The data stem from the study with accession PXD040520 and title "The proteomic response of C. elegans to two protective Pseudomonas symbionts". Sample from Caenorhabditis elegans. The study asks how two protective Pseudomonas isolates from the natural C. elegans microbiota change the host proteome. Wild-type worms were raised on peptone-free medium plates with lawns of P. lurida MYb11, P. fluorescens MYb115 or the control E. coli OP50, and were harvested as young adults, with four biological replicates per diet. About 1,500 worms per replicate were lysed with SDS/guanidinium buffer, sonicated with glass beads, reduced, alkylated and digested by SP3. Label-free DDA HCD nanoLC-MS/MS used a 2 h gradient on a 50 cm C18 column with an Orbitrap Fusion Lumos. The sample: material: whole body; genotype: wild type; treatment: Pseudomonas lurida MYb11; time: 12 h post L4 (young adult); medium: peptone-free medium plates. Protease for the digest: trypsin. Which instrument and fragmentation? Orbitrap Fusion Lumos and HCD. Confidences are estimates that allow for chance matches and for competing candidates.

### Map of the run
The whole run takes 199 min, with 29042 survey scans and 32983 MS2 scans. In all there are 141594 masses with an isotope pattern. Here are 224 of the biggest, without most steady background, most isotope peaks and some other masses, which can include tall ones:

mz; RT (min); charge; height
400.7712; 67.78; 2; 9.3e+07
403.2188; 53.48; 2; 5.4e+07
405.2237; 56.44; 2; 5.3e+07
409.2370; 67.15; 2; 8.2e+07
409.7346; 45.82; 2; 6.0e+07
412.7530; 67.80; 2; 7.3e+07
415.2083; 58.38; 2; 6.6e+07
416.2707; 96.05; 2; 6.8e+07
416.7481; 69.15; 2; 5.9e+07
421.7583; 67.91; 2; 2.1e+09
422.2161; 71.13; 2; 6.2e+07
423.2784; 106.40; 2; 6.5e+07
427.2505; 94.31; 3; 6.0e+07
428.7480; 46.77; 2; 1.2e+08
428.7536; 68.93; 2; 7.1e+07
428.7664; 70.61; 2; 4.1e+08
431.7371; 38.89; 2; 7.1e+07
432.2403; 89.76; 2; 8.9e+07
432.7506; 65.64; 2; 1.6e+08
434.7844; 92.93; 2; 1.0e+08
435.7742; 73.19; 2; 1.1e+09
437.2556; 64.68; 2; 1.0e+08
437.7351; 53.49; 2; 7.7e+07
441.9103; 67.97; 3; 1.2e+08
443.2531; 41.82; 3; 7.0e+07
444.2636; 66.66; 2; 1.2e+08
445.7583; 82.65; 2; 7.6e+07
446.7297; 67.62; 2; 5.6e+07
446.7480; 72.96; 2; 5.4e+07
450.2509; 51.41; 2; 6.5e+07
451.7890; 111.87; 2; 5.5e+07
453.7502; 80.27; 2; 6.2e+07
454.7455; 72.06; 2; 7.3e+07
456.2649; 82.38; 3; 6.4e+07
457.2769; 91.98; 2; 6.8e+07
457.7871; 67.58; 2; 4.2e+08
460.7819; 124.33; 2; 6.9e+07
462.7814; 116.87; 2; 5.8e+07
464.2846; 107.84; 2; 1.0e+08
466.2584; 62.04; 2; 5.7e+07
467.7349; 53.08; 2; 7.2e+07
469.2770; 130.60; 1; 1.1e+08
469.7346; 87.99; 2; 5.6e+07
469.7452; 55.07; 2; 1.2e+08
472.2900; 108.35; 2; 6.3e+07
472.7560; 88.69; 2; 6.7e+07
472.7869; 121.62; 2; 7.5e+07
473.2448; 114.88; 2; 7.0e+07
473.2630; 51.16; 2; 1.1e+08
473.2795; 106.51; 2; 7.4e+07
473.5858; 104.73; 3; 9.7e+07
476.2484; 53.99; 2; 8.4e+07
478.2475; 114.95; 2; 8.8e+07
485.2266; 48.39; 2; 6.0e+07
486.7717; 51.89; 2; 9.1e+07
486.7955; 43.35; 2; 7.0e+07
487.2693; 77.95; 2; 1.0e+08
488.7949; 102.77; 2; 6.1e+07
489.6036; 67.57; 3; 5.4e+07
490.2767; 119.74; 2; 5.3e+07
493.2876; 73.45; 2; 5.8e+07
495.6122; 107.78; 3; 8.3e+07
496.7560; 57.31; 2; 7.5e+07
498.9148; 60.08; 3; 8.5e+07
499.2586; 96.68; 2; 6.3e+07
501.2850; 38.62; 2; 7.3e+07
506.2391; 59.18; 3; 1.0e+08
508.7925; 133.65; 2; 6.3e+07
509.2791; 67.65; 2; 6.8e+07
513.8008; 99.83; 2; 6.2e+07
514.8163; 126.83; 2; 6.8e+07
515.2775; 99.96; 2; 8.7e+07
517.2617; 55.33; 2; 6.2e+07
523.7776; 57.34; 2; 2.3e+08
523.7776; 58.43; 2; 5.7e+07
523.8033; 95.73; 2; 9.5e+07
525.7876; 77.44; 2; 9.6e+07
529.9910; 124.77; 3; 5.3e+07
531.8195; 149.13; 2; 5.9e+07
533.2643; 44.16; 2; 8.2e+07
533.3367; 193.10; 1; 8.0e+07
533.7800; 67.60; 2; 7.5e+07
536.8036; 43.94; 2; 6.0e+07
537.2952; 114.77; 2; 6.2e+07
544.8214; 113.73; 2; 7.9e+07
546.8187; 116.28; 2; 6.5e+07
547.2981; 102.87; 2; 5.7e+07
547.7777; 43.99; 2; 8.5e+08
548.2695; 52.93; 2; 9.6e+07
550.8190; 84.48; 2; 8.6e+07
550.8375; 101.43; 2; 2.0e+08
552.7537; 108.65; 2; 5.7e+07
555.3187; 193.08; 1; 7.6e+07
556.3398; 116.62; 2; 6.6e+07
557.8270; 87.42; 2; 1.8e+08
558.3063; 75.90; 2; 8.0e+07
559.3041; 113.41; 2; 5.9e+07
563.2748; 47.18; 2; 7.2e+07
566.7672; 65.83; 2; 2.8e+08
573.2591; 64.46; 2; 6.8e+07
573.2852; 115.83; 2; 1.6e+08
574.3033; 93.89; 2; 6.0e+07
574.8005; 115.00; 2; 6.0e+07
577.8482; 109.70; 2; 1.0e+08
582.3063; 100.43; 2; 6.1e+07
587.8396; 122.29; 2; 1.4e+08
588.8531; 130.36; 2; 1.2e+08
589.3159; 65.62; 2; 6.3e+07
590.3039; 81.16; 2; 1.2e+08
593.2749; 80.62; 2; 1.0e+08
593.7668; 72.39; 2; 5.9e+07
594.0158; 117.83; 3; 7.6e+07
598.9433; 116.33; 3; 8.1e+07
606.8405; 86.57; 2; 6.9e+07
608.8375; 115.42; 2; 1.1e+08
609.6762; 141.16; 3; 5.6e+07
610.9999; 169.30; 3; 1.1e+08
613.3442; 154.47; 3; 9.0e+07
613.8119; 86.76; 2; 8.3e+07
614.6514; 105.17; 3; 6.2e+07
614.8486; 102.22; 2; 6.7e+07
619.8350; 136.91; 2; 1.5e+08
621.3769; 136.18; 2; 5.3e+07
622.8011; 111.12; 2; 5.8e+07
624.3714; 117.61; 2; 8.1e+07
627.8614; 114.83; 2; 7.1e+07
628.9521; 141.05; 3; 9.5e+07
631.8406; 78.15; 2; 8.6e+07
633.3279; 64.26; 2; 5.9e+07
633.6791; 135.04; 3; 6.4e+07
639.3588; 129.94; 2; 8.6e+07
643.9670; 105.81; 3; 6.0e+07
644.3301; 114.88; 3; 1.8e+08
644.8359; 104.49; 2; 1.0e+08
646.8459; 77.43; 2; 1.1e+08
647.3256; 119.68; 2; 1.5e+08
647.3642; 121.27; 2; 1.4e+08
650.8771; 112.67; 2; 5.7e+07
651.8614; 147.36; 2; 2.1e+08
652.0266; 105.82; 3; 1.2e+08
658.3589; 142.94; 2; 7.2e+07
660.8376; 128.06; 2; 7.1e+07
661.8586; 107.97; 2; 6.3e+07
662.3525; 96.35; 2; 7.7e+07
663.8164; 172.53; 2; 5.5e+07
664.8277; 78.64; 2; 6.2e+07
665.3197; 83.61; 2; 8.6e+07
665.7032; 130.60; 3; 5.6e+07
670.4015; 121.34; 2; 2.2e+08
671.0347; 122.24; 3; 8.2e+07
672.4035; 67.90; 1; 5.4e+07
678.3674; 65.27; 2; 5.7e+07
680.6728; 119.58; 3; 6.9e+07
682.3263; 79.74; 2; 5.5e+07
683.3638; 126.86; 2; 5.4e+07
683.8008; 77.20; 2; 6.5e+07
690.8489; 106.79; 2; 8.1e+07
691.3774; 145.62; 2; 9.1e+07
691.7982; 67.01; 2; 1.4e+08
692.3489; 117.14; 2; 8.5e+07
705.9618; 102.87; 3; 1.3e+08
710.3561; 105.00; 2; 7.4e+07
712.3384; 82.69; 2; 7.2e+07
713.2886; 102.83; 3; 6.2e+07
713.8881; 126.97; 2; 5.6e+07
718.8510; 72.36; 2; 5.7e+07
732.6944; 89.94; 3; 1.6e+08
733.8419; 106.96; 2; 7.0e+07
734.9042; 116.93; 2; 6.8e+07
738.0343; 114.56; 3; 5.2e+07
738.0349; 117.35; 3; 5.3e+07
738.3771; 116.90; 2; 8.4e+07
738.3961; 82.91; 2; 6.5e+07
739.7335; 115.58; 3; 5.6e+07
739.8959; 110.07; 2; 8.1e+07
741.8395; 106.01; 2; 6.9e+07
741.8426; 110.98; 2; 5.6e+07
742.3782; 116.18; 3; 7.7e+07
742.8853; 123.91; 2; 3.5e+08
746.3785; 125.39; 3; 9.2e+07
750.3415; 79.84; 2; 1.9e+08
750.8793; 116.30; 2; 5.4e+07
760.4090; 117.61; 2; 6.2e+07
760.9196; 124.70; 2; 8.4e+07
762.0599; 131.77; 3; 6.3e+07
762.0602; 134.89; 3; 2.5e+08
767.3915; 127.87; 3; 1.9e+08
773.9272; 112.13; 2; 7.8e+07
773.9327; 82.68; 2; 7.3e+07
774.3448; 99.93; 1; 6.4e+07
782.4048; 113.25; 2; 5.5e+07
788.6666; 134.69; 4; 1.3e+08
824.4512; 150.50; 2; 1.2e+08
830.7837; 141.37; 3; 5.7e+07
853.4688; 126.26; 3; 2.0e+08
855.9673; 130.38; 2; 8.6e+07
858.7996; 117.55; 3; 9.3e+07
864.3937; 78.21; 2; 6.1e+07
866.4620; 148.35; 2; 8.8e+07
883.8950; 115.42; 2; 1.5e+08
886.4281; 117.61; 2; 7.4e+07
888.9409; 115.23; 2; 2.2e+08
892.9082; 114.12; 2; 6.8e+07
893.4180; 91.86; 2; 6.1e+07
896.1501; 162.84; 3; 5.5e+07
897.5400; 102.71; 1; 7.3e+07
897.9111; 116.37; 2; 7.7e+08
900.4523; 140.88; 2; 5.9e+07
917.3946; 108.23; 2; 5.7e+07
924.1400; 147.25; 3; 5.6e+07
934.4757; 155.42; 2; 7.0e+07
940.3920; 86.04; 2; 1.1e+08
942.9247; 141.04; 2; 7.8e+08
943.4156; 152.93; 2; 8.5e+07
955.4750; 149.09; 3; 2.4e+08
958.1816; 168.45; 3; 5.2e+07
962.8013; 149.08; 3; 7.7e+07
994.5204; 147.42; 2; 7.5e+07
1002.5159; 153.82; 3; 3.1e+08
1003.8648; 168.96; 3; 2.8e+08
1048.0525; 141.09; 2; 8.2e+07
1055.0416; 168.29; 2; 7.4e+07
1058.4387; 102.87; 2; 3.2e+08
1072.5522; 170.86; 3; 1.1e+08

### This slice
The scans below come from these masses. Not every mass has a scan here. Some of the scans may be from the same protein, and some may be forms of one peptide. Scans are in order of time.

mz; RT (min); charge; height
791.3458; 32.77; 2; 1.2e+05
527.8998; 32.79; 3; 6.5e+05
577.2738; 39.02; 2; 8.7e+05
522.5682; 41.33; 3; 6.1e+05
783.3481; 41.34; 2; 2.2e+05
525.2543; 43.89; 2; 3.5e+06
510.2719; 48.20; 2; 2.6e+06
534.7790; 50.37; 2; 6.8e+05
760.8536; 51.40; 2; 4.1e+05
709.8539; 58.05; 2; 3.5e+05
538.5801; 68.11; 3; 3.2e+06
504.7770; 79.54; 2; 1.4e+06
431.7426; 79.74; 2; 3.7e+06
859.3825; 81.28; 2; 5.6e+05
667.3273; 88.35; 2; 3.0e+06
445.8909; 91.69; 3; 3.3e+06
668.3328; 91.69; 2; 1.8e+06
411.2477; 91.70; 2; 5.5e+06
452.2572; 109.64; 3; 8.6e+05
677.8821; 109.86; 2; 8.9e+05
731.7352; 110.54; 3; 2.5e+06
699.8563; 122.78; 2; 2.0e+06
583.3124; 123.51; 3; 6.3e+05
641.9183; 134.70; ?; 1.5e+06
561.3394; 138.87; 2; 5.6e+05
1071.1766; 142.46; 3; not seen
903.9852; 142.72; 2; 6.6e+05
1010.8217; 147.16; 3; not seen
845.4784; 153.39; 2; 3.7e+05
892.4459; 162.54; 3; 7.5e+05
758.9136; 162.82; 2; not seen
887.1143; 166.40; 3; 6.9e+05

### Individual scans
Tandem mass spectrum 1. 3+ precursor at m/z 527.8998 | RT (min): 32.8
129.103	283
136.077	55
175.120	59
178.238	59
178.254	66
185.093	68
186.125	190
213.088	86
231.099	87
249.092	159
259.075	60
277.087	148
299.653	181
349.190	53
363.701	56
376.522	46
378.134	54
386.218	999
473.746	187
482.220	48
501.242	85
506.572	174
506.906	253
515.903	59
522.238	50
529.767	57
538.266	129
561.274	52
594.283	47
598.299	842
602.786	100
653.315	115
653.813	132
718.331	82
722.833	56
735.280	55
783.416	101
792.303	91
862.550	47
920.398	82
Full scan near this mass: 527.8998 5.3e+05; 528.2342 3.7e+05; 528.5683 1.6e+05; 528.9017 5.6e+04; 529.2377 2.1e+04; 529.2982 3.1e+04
Peak labels: y1 = 175.120, y3 = 386.218, y4 = 501.242, y5 = 598.299, y5^2+ = 299.653, y6^2+ = 363.701, y7 = 783.416, y8^2+ = 473.746, y9^2+ = 538.266, y10^2+ = 602.786, y11^2+ = 653.315, b2 = 277.087, b3 = 378.134, b2-CH4SO = 213.088, b2-H2O = 259.075, a2 = 249.092, precursor-CH4SO^3+ = 506.572, internal-GK = 186.125, internal-ET = 231.099, internal-YGK = 349.190, immonium Y = 136.077, precursor-CH4SO^3+ isotope = 506.906, y11^2+ isotope = 653.813
Putative IDs: {"M(ox)ETEEYGKPDPNR": 0.99}
Source protein: AAA domain-containing protein (CELE_F45D11.14, Q9N5T2)

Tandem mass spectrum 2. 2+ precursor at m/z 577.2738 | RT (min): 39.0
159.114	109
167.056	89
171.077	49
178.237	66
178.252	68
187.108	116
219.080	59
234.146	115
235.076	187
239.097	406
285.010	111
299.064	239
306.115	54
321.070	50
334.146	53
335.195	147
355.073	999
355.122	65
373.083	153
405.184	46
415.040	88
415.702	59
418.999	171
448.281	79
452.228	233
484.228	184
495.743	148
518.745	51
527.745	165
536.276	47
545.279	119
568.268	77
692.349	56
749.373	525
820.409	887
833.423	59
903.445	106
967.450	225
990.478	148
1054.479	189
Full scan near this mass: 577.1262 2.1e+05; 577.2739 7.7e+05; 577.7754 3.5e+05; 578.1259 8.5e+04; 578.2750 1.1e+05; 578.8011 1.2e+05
Peak labels: y2 = 234.146, y3 = 335.195, y4 = 448.281, y6 = 692.349, y7 = 749.373, y8 = 820.409, y9 = 967.450, y9^2+ = 484.228, y10 = 1054.479, y10^2+ = 527.745, b2 = 187.108, b3 = 334.146, b4 = 405.184, y9-CH4SO = 903.445, y9-CH4SO^2+ = 452.228, y10-CH4SO = 990.478, y10-CH4SO^2+ = 495.743, a2 = 159.114, precursor-CH4SO^2+ = 545.279, precursor-H2O^2+ = 568.268, internal-M(ox)A = 219.080, internal-SM(ox) = 235.076, internal-SM(ox)A = 306.115
Putative IDs: {"VSM(ox)AGDELTSK": 0.99}
Source protein: AAA domain-containing protein (CELE_F45D11.14, Q9N5T2)

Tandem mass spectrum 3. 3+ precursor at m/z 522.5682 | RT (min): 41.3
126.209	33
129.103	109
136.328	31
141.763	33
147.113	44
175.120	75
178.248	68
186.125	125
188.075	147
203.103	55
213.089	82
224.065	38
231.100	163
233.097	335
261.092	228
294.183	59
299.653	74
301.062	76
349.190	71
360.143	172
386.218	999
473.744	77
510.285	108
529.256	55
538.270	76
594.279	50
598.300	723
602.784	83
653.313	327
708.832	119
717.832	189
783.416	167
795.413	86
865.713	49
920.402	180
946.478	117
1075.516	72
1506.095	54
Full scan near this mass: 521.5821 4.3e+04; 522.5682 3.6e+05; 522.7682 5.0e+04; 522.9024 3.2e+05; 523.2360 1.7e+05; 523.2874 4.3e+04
Against scan 1, the neutral mass is about 15.99 Da lighter. The peaks in common include that scan's y3, y5, y5^2+, y7, y8^2+, y9^2+, y10^2+ and y11^2+. Shifted by that mass: that scan's b2 to 261.092.
Peak labels: y1 = 175.120, y3 = 386.218, y5 = 598.300, y5^2+ = 299.653, y7 = 783.416, y8 = 946.478, y8^2+ = 473.744, y9 = 1075.516, y9^2+ = 538.270, y10^2+ = 602.784, y11^2+ = 653.313, y12^2+ = 717.832, b2 = 261.092, y9-H2O^2+ = 529.256, y10-NH3^2+ = 594.279, y12-H2O^2+ = 708.832, a2 = 233.097, internal-GK = 186.125, internal-ET-CO = 203.103, internal-PD = 213.089, internal-ET = 231.100, internal-YGK = 349.190, internal-ETE = 360.143
Putative IDs: {"METEEYGKPDPNR": 0.99}
Source protein: AAA domain-containing protein (CELE_F45D11.14, Q9N5T2)

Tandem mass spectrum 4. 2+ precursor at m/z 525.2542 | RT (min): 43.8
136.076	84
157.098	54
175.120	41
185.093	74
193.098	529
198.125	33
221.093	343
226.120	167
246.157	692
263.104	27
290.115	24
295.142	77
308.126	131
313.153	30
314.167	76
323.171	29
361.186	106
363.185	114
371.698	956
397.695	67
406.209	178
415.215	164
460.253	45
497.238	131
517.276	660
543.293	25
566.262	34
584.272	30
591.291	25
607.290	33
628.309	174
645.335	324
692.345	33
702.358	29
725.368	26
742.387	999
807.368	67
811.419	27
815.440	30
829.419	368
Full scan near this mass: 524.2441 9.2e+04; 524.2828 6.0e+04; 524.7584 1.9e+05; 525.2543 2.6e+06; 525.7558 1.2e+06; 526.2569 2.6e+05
Peak labels: y1 = 175.120, y2 = 246.157, y3 = 361.186, y4 = 460.253, y5 = 517.276, y6 = 645.335, y6^2+ = 323.171, y7 = 742.387, y7^2+ = 371.698, y8 = 829.419, y8^2+ = 415.215, b2 = 221.093, b3 = 308.126, y6-NH3 = 628.309, y6-H2O^2+ = 314.167, y7-NH3 = 725.368, y7-NH3^2+ = 363.185, y8-H2O^2+ = 406.209, b3-H2O = 290.115, a2 = 193.098, internal-GV = 157.098, internal-SP = 185.093, internal-PQ-CO = 198.125, internal-PQ = 226.120, internal-SPQ-H2O = 295.142, internal-SPQ = 313.153, internal-PQGVD = 497.238, immonium Y = 136.076
Putative IDs: {"GYSPQGVDAR": 0.99}
Source protein: AAA domain-containing protein (CELE_F45D11.14, Q9N5T2)

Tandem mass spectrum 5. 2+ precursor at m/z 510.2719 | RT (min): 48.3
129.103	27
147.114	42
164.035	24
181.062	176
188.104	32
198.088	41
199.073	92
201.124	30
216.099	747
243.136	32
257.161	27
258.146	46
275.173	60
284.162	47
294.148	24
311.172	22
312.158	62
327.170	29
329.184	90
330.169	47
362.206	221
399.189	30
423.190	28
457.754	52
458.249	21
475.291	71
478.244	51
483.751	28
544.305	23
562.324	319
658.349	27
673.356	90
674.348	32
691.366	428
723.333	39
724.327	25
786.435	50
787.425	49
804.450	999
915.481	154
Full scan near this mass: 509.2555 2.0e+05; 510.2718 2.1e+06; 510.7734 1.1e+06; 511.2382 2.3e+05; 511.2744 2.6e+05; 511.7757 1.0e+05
Peak labels: y1 = 147.114, y2 = 275.173, y3 = 362.206, y4 = 475.291, y5 = 562.324, y6 = 691.366, y7 = 804.450, b2 = 216.099, b3 = 329.184, b6 = 658.349, y1-H2O = 129.103, y2-H2O = 257.161, y2-NH3 = 258.146, y6-H2O = 673.356, y7-H2O = 786.435, y7-NH3 = 787.425, y8-NH3 = 915.481, y8-H2O^2+ = 457.754, y8-NH3^2+ = 458.249, b2-H2O = 198.088, b2-NH3 = 199.073, b3-H2O = 311.172, b3-NH3 = 312.158, a2 = 188.104, internal-SL = 201.124, internal-LE = 243.136, internal-LES = 330.169
Putative IDs: {"SQLESLSQK": 0.99}
Source protein: AAA domain-containing protein (CELE_F45D11.14, Q9N5T2)

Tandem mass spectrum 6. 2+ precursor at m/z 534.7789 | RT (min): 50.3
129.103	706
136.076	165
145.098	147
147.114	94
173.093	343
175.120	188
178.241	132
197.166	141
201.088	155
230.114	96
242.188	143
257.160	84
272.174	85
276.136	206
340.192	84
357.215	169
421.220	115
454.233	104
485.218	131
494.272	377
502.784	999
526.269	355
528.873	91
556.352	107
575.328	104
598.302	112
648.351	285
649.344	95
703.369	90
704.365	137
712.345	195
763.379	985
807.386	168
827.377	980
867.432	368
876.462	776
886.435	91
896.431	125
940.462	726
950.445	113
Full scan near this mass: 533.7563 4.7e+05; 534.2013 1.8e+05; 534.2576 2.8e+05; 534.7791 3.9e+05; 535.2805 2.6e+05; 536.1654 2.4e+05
Peak labels: y1 = 175.120, y3 = 485.218, y4 = 598.302, y5 = 712.345, y6 = 827.377, y7 = 940.462, b2 = 242.188, b3 = 357.215, y3-CH4SO = 421.220, y5-CH4SO = 648.351, y6-CH4SO = 763.379, y7-CH4SO = 876.462, b3-NH3 = 340.192, b4-NH3 = 454.233, precursor-CH4SO^2+ = 502.784, precursor-NH3^2+ = 526.269, immonium Y = 136.076
Putative IDs: {"KLDNIM(ox)YR": 0.99}
Source protein: AAA domain-containing protein (CELE_F45D11.14, Q9N5T2)

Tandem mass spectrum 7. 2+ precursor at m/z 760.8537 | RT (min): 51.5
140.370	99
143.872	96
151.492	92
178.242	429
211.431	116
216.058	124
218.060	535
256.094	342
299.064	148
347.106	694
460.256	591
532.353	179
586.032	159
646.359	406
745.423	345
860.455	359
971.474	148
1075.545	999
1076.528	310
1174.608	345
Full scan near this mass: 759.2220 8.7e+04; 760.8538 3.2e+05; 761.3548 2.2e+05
Peak labels: y4 = 460.256, y6 = 646.359, y7 = 745.423, y8 = 860.455, y10 = 1075.545, y11 = 1174.608, b2 = 218.060, b3 = 347.106, y9-NH3 = 971.474
Putative IDs: {"GC(cam)EVSQDVSVGQQK": 0.99}
Source protein: Protein unc-112 (unc-112, Q18685)

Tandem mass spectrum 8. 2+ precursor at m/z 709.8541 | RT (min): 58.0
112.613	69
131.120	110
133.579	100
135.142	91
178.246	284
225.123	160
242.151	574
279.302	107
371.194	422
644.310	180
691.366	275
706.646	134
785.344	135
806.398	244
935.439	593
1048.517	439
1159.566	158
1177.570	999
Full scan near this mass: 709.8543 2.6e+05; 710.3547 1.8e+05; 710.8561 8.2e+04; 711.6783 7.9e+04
Peak labels: y6 = 691.366, y7 = 806.398, y8 = 935.439, y9 = 1048.517, y10 = 1177.570, b2 = 242.151, b3 = 371.194, y10-H2O = 1159.566, y11-H2O^2+ = 644.310, b2-NH3 = 225.123
Putative IDs: {"IQEIEDSQTEVK": 0.90}
Source protein: LUC7-related splicing factor homolog (luc-7L, Q09217)

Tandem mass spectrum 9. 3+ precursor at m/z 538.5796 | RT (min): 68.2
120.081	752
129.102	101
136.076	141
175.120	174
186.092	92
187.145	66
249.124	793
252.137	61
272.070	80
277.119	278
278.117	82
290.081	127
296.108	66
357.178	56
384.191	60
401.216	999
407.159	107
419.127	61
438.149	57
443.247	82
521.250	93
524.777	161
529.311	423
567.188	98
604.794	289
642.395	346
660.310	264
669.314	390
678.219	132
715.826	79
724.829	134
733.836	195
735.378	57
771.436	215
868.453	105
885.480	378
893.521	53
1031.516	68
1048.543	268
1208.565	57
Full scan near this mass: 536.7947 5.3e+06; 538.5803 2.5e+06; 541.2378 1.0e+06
Peak labels: y1 = 175.120, y3 = 401.216, y4 = 529.311, y5 = 642.395, y6 = 771.436, y7 = 885.480, y7^2+ = 443.247, y8 = 1048.543, y8^2+ = 524.777, y9 = 1208.565, y9^2+ = 604.794, y10^2+ = 669.314, y11^2+ = 733.836, b2 = 277.119, y3-NH3 = 384.191, y7-NH3 = 868.453, y8-NH3 = 1031.516, y10-H2O^2+ = 660.310, y11-H2O^2+ = 724.829, a2 = 249.124, internal-EC(cam)-H2O = 272.070, internal-EC(cam) = 290.081, internal-NEI = 357.178, internal-YNE = 407.159, internal-EEC(cam) = 419.127, internal-C(cam)YN = 438.149, internal-EC(cam)YN = 567.188, immonium F = 120.081, immonium Y = 136.076
Putative IDs: {"FEEC(cam)YNEIKPER": 0.99}
Source protein: AAA domain-containing protein (CELE_F45D11.14, Q9N5T2)

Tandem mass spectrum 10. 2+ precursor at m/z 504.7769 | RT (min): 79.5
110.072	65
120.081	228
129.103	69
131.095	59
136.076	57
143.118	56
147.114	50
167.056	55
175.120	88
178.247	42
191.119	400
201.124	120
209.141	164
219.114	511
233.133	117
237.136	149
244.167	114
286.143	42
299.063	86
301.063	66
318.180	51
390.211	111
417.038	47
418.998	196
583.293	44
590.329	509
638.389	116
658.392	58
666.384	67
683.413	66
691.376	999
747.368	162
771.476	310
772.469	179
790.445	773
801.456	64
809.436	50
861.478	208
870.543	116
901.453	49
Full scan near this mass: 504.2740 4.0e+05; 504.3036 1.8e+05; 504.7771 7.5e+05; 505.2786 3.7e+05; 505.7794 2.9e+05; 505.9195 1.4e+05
Peak labels: y1 = 175.120, y3 = 390.211, y5 = 590.329, y6 = 691.376, y7 = 790.445, y8 = 861.478, b2 = 219.114, b3 = 318.180, a2 = 191.119, internal-VT = 201.124, immonium F = 120.081
Putative IDs: {"FAVTSLSQR": 0.99}
Source protein: Ig-like domain-containing protein (zig-9, Q95Y79)

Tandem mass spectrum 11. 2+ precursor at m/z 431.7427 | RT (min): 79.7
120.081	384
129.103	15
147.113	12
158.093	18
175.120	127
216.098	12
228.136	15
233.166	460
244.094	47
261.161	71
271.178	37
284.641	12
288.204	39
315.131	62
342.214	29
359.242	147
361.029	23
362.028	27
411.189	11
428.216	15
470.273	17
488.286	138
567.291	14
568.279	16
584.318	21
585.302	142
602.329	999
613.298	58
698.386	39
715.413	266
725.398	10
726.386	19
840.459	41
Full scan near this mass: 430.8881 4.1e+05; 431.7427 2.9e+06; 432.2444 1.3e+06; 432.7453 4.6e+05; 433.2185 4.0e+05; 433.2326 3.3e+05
Peak labels: y1 = 175.120, y2 = 288.204, y3 = 359.242, y4 = 488.286, y5 = 602.329, y6 = 715.413, b2 = 261.161, y1-NH3 = 158.093, y2-NH3 = 271.178, y3-NH3 = 342.214, y4-H2O = 470.273, y5-H2O = 584.318, y5-NH3 = 585.302, y6-NH3 = 698.386, a2 = 233.166, internal-NE-CO = 216.098, internal-LN = 228.136, internal-NE = 244.094, internal-NEA = 315.131, internal-LNEA = 428.216, immonium F = 120.081
Putative IDs: {"FLNEALR": 0.99}
Source protein: AAA domain-containing protein (CELE_F45D11.14, Q9N5T2)

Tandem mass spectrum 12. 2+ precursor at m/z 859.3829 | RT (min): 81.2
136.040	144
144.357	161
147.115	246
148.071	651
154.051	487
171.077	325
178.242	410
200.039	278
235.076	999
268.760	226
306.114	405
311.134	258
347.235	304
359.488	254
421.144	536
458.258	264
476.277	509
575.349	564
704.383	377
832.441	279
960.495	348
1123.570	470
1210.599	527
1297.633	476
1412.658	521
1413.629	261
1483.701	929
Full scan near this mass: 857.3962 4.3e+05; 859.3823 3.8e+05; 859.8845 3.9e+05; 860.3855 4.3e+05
Peak labels: y1 = 147.115, y3 = 347.235, y4 = 476.277, y5 = 575.349, y6 = 704.383, y7 = 832.441, y8 = 960.495, y9 = 1123.570, y10 = 1210.599, y11 = 1297.633, y12 = 1412.658, y13 = 1483.701, b2 = 235.076, b3 = 306.114, b4 = 421.144, y4-H2O = 458.258, b2-CH4SO = 171.077
Putative IDs: {"SM(ox)ADSSYQQEVESIK": 0.99}
Source protein: Protein unc-112 (unc-112, Q18685)

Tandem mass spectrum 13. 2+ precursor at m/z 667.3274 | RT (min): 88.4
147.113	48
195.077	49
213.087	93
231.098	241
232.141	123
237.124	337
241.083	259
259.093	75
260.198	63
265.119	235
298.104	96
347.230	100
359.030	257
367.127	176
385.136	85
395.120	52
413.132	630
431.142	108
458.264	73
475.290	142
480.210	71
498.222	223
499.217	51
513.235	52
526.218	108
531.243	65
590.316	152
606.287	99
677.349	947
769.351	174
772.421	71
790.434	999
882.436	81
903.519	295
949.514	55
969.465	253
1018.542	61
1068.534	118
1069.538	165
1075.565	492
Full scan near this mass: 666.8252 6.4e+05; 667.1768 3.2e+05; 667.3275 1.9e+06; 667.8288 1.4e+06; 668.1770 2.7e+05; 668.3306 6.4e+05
Peak labels: y1 = 147.113, y2 = 260.198, y3 = 347.230, y4 = 475.290, y5 = 590.316, y6 = 677.349, y7 = 790.434, y8 = 903.519, y9 = 1018.542, y10 = 1075.565, b2 = 259.093, b4 = 431.142, y4-NH3 = 458.264, y7-H2O = 772.421, b2-H2O = 241.083, b3-H2O = 298.104, b4-H2O = 413.132, b5-H2O = 526.218, a2 = 231.098
Putative IDs: {"EEGDILSDQSLK": 0.99}
Source protein: AAA domain-containing protein (CELE_F45D11.14, Q9N5T2)

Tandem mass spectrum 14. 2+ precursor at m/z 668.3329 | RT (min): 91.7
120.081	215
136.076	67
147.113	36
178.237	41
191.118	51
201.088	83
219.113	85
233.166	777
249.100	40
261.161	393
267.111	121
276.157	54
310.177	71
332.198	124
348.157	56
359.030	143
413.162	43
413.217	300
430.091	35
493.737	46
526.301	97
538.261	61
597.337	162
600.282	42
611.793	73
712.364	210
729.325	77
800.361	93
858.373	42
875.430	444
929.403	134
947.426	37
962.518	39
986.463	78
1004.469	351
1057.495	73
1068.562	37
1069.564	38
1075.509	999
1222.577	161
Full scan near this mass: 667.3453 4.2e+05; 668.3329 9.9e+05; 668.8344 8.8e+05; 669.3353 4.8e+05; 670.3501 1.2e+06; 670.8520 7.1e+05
Peak labels: y1 = 147.113, y2 = 276.157, y3 = 413.217, y4 = 526.301, y5 = 597.337, y6 = 712.364, y7 = 875.430, y8 = 1004.469, y9 = 1075.509, y9^2+ = 538.261, y10 = 1222.577, y10^2+ = 611.793, b2 = 261.161, b3 = 332.198, y8-H2O = 986.463, y8-H2O^2+ = 493.737, y9-H2O = 1057.495, a2 = 233.166, internal-FA-CO = 191.118, internal-AE = 201.088, internal-FA = 219.113, internal-HE-H2O = 249.100, internal-HE = 267.111, internal-FAE = 348.157, immonium F = 120.081, immonium Y = 136.076
Putative IDs: {"LFAEYDALHEK": 0.99}
Source protein: AAA domain-containing protein (CELE_F45D11.14, Q9N5T2)

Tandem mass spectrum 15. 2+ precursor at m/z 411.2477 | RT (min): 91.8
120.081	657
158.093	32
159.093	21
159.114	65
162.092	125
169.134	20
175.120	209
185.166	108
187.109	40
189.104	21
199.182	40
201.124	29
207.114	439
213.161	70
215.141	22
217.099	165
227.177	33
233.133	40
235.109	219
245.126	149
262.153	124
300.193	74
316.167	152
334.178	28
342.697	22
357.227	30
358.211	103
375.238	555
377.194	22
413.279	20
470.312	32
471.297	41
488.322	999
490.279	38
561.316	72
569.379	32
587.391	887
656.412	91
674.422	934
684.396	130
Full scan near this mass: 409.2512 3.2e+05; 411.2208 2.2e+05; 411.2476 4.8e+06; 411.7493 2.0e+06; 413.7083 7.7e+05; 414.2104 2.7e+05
Peak labels: y1 = 175.120, y2 = 262.153, y3 = 375.238, y4 = 488.322, y5 = 587.391, y6 = 674.422, b2 = 235.109, b3 = 334.178, y1-NH3 = 158.093, y2-NH3 = 245.126, y3-H2O = 357.227, y3-NH3 = 358.211, y4-H2O = 470.312, y4-NH3 = 471.297, y5-H2O = 569.379, y6-H2O = 656.412, b2-H2O = 217.099, b3-H2O = 316.167, a2 = 207.114, internal-SV-CO = 159.114, internal-VI-CO = 185.166, internal-SV = 187.109, internal-II-CO = 199.182, internal-IS = 201.124, internal-VI = 213.161, internal-II = 227.177, internal-SVI = 300.193, internal-SVII = 413.279, immonium F = 120.081
Putative IDs: {"FSVIISR": 0.99}
Source protein: AAA domain-containing protein (CELE_F45D11.14, Q9N5T2)

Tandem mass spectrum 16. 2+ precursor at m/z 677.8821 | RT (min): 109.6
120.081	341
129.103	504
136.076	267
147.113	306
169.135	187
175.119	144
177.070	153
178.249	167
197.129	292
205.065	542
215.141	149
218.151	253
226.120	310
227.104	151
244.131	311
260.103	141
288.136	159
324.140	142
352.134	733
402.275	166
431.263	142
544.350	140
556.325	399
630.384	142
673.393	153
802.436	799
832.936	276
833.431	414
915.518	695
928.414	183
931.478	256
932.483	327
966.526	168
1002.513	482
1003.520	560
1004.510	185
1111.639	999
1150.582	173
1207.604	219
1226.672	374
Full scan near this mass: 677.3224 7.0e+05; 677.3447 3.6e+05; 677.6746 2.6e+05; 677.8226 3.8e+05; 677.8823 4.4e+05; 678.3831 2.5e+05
Peak labels: y1 = 147.113, y4 = 431.263, y5 = 544.350, y6 = 673.393, y7 = 802.436, y8 = 915.518, y10 = 1111.639, y10^2+ = 556.325, y11 = 1226.672, b2 = 244.131, y1-H2O = 129.103, b2-H2O = 226.120, b2-NH3 = 227.104
Putative IDs: {"KDPVLEELGNLK": 0.99}
Source protein: AAA domain-containing protein (CELE_F45D11.14, Q9N5T2)
Probably co-isolated: M(ox)GFAEGDLDALAK (2+, m/z 677.32): b2 = 205.065, y2 = 218.151, b3 = 352.134, y4 = 402.275, y6 = 630.384, y9 = 931.478, y10 = 1002.513

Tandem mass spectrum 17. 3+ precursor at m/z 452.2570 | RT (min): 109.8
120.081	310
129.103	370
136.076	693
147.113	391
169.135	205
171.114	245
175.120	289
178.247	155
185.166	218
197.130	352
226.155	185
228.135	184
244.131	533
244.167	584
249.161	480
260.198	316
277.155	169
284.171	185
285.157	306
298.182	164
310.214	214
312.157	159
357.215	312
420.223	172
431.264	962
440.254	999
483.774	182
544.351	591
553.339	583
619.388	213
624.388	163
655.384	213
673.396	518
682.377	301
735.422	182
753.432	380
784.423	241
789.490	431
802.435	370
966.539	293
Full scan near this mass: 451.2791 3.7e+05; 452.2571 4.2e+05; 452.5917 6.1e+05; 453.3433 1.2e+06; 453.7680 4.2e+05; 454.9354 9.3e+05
Same neutral mass as scan 16, at another charge and at about the same time. Shared peaks include that scan's b2, y1, y4, y5, y6 and y7.
Peak labels: y1 = 147.113, y2 = 260.198, y4 = 431.264, y5 = 544.351, y6 = 673.396, y7 = 802.435, b2 = 244.131, b4 = 440.254, b5 = 553.339, b6 = 682.377, y1-H2O = 129.103, y3-NH3 = 357.215, y6-H2O = 655.384, y7-H2O = 784.423, internal-PV-CO = 169.135, internal-LG = 171.114, internal-PV = 197.130, internal-NL = 228.135, internal-LGN = 285.157, internal-PVL = 310.214, internal-DPV = 312.157
Putative IDs: {"KDPVLEELGNLK": 0.99}
Source protein: AAA domain-containing protein (CELE_F45D11.14, Q9N5T2)

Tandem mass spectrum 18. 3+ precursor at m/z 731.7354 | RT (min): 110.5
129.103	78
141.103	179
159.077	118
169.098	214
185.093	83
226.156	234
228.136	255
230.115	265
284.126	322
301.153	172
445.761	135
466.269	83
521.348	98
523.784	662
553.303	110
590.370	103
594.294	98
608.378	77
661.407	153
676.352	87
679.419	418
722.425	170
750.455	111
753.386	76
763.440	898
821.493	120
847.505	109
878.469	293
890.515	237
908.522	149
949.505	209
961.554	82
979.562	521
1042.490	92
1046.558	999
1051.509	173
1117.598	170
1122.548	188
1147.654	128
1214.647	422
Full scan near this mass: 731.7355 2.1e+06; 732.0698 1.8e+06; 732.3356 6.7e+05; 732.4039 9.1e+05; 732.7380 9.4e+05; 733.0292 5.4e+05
Peak labels: y4 = 466.269, y5 = 553.303, y7 = 763.440, y8 = 878.469, y9 = 949.505, y10 = 1046.558, y10^2+ = 523.784, y11 = 1117.598, y12 = 1214.647, b2 = 159.077, b3 = 230.115, b4 = 301.153, b8 = 722.425, b9 = 821.493, b10 = 908.522, b11 = 979.562, b13 = 1147.654, y1-H2O = 129.103, b10-H2O = 890.515, b10-H2O^2+ = 445.761, b11-H2O = 961.554, internal-AP-CO = 141.103, internal-AP = 169.098, internal-PK = 226.156, internal-PAD = 284.126, internal-PKPVV = 521.348, internal-PKPVVS = 608.378
Putative IDs: {"SAAAPKPVVSAPAPADPLSTAFK": 0.99}
Source protein: CUE domain-containing protein (CELE_Y71F9AL.9, Q9N4I3)

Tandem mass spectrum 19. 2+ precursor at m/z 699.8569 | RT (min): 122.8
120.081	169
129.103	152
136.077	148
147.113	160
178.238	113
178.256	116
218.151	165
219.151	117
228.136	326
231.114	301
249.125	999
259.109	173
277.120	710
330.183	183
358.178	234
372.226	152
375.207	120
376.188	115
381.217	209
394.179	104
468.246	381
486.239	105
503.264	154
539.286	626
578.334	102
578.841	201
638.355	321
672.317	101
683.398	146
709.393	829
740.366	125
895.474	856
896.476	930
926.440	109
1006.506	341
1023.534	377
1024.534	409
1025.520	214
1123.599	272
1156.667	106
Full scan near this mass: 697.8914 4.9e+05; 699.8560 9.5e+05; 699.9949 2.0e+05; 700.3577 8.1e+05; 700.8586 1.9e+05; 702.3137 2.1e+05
Peak labels: y1 = 147.113, y2 = 218.151, y3 = 381.217, y4 = 468.246, y5 = 539.286, y6 = 638.355, y7 = 709.393, y8 = 895.474, y9 = 1023.534, b2 = 277.120, b3 = 376.188, y1-H2O = 129.103, y9-NH3 = 1006.506, y9-H2O^2+ = 503.264, b2-H2O = 259.109, b3-H2O = 358.178, b4-H2O = 486.239, b5-H2O = 672.317, a2 = 249.125, internal-VQ = 228.136, internal-FVQ = 375.207, immonium F = 120.081, immonium Y = 136.077, y8 isotope = 896.476, y9 isotope = 1024.534
Putative IDs: {"EFVQWAVASYAK": 0.99}
Source protein: AAA domain-containing protein (CELE_F45D11.14, Q9N5T2)

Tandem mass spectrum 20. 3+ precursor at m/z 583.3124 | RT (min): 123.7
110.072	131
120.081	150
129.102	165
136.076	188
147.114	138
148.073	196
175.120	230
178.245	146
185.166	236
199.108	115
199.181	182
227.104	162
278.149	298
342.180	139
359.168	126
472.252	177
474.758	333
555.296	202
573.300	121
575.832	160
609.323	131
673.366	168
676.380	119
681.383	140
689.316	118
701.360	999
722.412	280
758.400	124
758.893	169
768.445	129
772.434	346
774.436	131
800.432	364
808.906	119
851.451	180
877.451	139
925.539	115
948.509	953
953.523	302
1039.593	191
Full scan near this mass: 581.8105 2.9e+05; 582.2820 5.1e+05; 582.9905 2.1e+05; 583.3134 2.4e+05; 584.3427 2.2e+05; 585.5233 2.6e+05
Peak labels: y1 = 147.114, y5 = 609.323, y6 = 722.412, y7 = 851.451, y8 = 948.509, y8^2+ = 474.758, b3 = 359.168, b4 = 472.252, b5 = 573.300, b6 = 701.360, b7 = 800.432, y1-H2O = 129.102, b5-H2O = 555.296, b5-H2O^2+ = 278.149, b6-H2O^2+ = 342.180, a6 = 673.366, a7 = 772.434, internal-PE-CO = 199.108, internal-PE = 227.104, internal-PELADY = 689.316, immonium Y = 136.076
Putative IDs: {"RSDLTQVPELADYLK": 0.99}
Source protein: Protein unc-112 (unc-112, Q18685)

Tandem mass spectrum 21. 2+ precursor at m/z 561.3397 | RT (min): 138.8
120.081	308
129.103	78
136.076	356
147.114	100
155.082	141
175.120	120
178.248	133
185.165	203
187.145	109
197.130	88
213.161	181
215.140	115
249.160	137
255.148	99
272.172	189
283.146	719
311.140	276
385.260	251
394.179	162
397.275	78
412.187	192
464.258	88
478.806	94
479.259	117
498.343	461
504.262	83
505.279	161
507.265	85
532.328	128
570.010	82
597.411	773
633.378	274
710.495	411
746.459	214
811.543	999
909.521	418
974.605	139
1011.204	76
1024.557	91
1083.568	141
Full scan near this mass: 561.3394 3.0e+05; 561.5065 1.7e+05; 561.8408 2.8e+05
Peak labels: y1 = 175.120, y2 = 272.172, y3 = 385.260, y4 = 498.343, y5 = 597.411, y6 = 710.495, y7 = 811.543, y8 = 974.605, b2 = 311.140, b3 = 412.187, y2-NH3 = 255.148, y7-H2O^2+ = 397.275, y8-H2O^2+ = 478.806, b3-H2O = 394.179, b4-H2O = 507.265, a2 = 283.146, internal-LV-CO = 185.165, internal-TL-CO = 187.145, internal-TL-H2O = 197.130, internal-LV = 213.161, internal-TL = 215.140, immonium F = 120.081, immonium Y = 136.076
Putative IDs: {"FYTLVLLPR": 0.99}
Source protein: Uncharacterized protein byn-1 (byn-1, Q20932)

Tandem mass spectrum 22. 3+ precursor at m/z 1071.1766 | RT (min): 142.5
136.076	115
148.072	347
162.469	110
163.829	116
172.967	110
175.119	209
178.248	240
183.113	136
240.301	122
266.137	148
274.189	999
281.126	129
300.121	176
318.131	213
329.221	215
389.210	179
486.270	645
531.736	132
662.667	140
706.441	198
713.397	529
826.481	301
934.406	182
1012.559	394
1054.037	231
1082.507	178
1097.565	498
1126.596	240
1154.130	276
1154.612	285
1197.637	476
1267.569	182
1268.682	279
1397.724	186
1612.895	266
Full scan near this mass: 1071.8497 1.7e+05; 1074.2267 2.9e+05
Peak labels: no assignments
Putative IDs: no peptide assigned

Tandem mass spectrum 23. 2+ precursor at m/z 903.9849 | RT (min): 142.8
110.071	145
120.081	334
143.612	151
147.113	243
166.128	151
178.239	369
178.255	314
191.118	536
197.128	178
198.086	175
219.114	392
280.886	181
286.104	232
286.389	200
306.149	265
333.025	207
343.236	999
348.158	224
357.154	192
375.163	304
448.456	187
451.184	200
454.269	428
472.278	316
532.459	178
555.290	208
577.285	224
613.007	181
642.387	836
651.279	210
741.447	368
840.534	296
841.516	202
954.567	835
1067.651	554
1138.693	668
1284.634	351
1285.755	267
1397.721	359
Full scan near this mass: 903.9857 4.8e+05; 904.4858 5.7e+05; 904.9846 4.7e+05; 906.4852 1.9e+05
Peak labels: y1 = 147.113, y3 = 343.236, y4 = 472.278, y6 = 642.387, y7 = 741.447, y8 = 840.534, y9 = 954.567, y10 = 1067.651, y11 = 1138.693, y12 = 1285.755, b2 = 219.114, b3 = 306.149, y4-H2O = 454.269, b4-H2O = 375.163, b6-H2O = 651.279, a2 = 191.118, internal-PV = 197.128, internal-EFA = 348.158, internal-FSSE = 451.184, immonium F = 120.081
Putative IDs: {"AFSSEFAINVVGIEPVK": 0.99}
Source protein: Ig-like domain-containing protein (zig-9, Q95Y79)

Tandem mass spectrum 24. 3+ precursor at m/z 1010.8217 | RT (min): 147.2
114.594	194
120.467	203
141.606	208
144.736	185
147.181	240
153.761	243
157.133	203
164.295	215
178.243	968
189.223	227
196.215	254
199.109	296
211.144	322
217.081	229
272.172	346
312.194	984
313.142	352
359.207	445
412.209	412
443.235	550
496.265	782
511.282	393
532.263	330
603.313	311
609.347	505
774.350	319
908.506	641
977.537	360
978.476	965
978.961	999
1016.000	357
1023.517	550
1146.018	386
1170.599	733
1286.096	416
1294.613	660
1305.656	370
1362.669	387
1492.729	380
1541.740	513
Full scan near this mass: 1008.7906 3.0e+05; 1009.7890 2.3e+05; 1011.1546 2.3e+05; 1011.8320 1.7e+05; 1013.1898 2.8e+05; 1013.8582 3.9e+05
Peak labels: y2 = 272.172, y3 = 359.207, y4 = 496.265, y5 = 609.347, y8 = 908.506, y9 = 1023.517, y10 = 1170.599, y13 = 1541.740, y20^2+ = 1146.018, y23^2+ = 1294.613, b2 = 199.109, b3 = 312.194, b4 = 443.235, y23-NH3^2+ = 1286.096, internal-PI = 211.144, internal-SE = 217.081
Putative IDs: {"TPIMPSISFSEGLENEQFDDALIHSPR": 0.90}
Source protein: Protein unc-112 (unc-112, Q18685)

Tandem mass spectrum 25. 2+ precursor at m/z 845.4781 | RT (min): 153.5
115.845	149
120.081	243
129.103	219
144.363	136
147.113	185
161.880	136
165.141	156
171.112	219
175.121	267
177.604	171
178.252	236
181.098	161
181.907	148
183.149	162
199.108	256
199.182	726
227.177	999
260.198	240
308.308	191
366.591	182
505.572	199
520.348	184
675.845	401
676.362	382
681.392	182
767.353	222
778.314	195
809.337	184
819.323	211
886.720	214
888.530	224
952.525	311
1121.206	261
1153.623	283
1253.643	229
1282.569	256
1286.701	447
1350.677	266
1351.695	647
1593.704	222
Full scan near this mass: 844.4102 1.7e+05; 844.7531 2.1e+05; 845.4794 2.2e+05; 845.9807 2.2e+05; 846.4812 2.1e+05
Peak labels: y1 = 147.113, y2 = 260.198, y4 = 520.348, y8 = 952.525, y11 = 1253.643, y12 = 1350.677, y12^2+ = 675.845, b2 = 227.177, y1-H2O = 129.103, y12-CH4SO = 1286.701, a2 = 199.182, immonium F = 120.081
Putative IDs: {"LLLPTAEGM(ox)IDFILK": 0.99}
Source protein: Protein unc-112 (unc-112, Q18685)

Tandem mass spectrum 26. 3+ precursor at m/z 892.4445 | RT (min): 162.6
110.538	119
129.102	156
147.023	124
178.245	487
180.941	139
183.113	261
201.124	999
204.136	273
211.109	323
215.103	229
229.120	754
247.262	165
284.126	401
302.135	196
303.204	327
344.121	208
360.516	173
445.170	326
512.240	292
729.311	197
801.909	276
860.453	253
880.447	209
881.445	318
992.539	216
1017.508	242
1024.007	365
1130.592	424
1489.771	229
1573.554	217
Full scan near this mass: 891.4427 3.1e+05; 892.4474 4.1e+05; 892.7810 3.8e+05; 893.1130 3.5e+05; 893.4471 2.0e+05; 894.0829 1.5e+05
Peak labels: y2 = 204.136, y3 = 303.204, y8 = 880.447, y9 = 1017.508, y10 = 1130.592, y13 = 1489.771, b2 = 229.120, y1-H2O = 129.102, b2-H2O = 211.109, b5-H2O = 512.240, a2 = 201.124, internal-VD = 215.103, internal-VDS-H2O = 284.126, internal-VDS = 302.135, internal-NND = 344.121, internal-TNND = 445.170
Putative IDs: {"EVVDSVTNNDIIM(ox)VLHSFDLDVGK": 0.90}
Source protein: CUE domain-containing protein (CELE_Y71F9AL.9, Q9N4I3)

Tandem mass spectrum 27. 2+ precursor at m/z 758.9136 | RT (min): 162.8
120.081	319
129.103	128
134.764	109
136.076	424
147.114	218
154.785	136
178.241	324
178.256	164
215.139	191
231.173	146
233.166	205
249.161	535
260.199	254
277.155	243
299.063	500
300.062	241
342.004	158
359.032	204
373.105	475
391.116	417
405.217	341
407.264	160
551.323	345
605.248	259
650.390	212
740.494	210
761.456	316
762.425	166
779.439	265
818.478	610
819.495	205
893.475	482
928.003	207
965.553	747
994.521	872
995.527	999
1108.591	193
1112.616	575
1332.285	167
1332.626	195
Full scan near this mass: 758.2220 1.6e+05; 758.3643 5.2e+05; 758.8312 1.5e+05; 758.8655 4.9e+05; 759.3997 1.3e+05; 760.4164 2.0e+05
Peak labels: y1 = 147.114, y2 = 260.199, y7 = 761.456, y8 = 818.478, y9 = 965.553, y10 = 1112.616, b2 = 277.155, b3 = 405.217, y1-H2O = 129.103, a2 = 249.161, immonium F = 120.081, immonium Y = 136.076
Putative IDs: {"YLQFFGPFGSLLK": 0.99}
Source protein: AAA domain-containing protein (CELE_F45D11.14, Q9N5T2)

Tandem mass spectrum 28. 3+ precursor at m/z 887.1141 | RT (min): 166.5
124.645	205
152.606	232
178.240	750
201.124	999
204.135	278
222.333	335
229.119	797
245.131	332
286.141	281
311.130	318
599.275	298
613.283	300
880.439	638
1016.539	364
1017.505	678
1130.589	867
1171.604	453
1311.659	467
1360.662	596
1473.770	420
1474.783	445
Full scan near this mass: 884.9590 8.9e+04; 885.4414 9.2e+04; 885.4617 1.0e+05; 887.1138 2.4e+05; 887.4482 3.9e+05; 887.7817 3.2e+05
Compared with scan 26, this peptide measures about 15.99 Da lighter. Shared peaks include scan 26's b2, y2, y8, y9 and y10. Shifted by that mass: that scan's y13 to 1473.770.
Peak labels: y2 = 204.135, y8 = 880.439, y9 = 1017.505, y10 = 1130.589, y13 = 1473.770, b2 = 229.119, a2 = 201.124, internal-IM = 245.131, y13 isotope = 1474.783
Putative IDs: {"EVVDSVTNNDIIMVLHSFDLDVGK": 0.90}
Source protein: CUE domain-containing protein (CELE_Y71F9AL.9, Q9N4I3)

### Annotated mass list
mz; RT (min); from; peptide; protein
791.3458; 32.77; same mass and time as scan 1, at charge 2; M(ox)ETEEYGKPDPNR; AAA domain-containing protein (Q9N5T2)
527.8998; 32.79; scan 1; M(ox)ETEEYGKPDPNR; AAA domain-containing protein (Q9N5T2)
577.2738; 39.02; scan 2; VSM(ox)AGDELTSK; AAA domain-containing protein (Q9N5T2)
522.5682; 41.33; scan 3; METEEYGKPDPNR; AAA domain-containing protein (Q9N5T2)
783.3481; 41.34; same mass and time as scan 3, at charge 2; METEEYGKPDPNR; AAA domain-containing protein (Q9N5T2)
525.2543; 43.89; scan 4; GYSPQGVDAR; AAA domain-containing protein (Q9N5T2)
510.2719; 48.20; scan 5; SQLESLSQK; AAA domain-containing protein (Q9N5T2)
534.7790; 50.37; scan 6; KLDNIM(ox)YR; AAA domain-containing protein (Q9N5T2)
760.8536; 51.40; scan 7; GC(cam)EVSQDVSVGQQK; unc-112
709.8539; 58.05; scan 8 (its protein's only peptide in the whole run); IQEIEDSQTEVK; luc-7L (rests on one peptide)
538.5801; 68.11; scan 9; FEEC(cam)YNEIKPER; AAA domain-containing protein (Q9N5T2)
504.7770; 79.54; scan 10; FAVTSLSQR; zig-9
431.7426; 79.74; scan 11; FLNEALR; AAA domain-containing protein (Q9N5T2)
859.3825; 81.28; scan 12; SM(ox)ADSSYQQEVESIK; unc-112
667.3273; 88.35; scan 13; EEGDILSDQSLK; AAA domain-containing protein (Q9N5T2)
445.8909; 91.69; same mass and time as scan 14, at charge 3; LFAEYDALHEK; AAA domain-containing protein (Q9N5T2)
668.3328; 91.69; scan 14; LFAEYDALHEK; AAA domain-containing protein (Q9N5T2)
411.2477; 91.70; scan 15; FSVIISR; AAA domain-containing protein (Q9N5T2)
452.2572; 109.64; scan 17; KDPVLEELGNLK; AAA domain-containing protein (Q9N5T2)
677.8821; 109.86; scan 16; KDPVLEELGNLK; AAA domain-containing protein (Q9N5T2)
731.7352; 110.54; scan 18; SAAAPKPVVSAPAPADPLSTAFK; CUE domain-containing protein (Q9N4I3)
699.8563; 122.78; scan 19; EFVQWAVASYAK; AAA domain-containing protein (Q9N5T2)
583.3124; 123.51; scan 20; RSDLTQVPELADYLK; unc-112
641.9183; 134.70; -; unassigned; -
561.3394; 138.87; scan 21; FYTLVLLPR; byn-1
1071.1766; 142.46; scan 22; unassigned; -
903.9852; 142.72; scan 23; AFSSEFAINVVGIEPVK; zig-9
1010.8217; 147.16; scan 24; TPIMPSISFSEGLENEQFDDALIHSPR; unc-112
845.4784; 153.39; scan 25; LLLPTAEGM(ox)IDFILK; unc-112
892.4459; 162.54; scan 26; EVVDSVTNNDIIM(ox)VLHSFDLDVGK; CUE domain-containing protein (Q9N4I3)
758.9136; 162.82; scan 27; YLQFFGPFGSLLK; AAA domain-containing protein (Q9N5T2)
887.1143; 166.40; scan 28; EVVDSVTNNDIIMVLHSFDLDVGK; CUE domain-containing protein (Q9N4I3)

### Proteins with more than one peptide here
- Scans 1, 2, 3, 4, 5, 6, 9, 11, 13, 14, 15, 16, 17, 19 and 27: 13 peptides of AAA domain-containing protein (CELE_F45D11.14, Q9N5T2). These scans cover residues 8-20, 25-35, 71-89, 96-105, 132-144, 155-175, 222-233, 252-262, 395-401, 416-423 and 439-450 of its 508 residues.
- Scans 7, 12, 20, 24 and 25: 5 peptides of Protein unc-112 (unc-112, Q18685). These scans cover residues 237-263, 396-410, 456-469, 474-488 and 510-524 of its 720 residues.
- Scans 10 and 23: 2 peptides of Ig-like domain-containing protein (zig-9, Q95Y79). These scans cover residues 142-158 and 202-210 of its 283 residues.
- Scans 18, 26 and 28: 2 peptides of CUE domain-containing protein (CELE_Y71F9AL.9, Q9N4I3). These scans cover residues 20-43 and 115-137 of its 314 residues.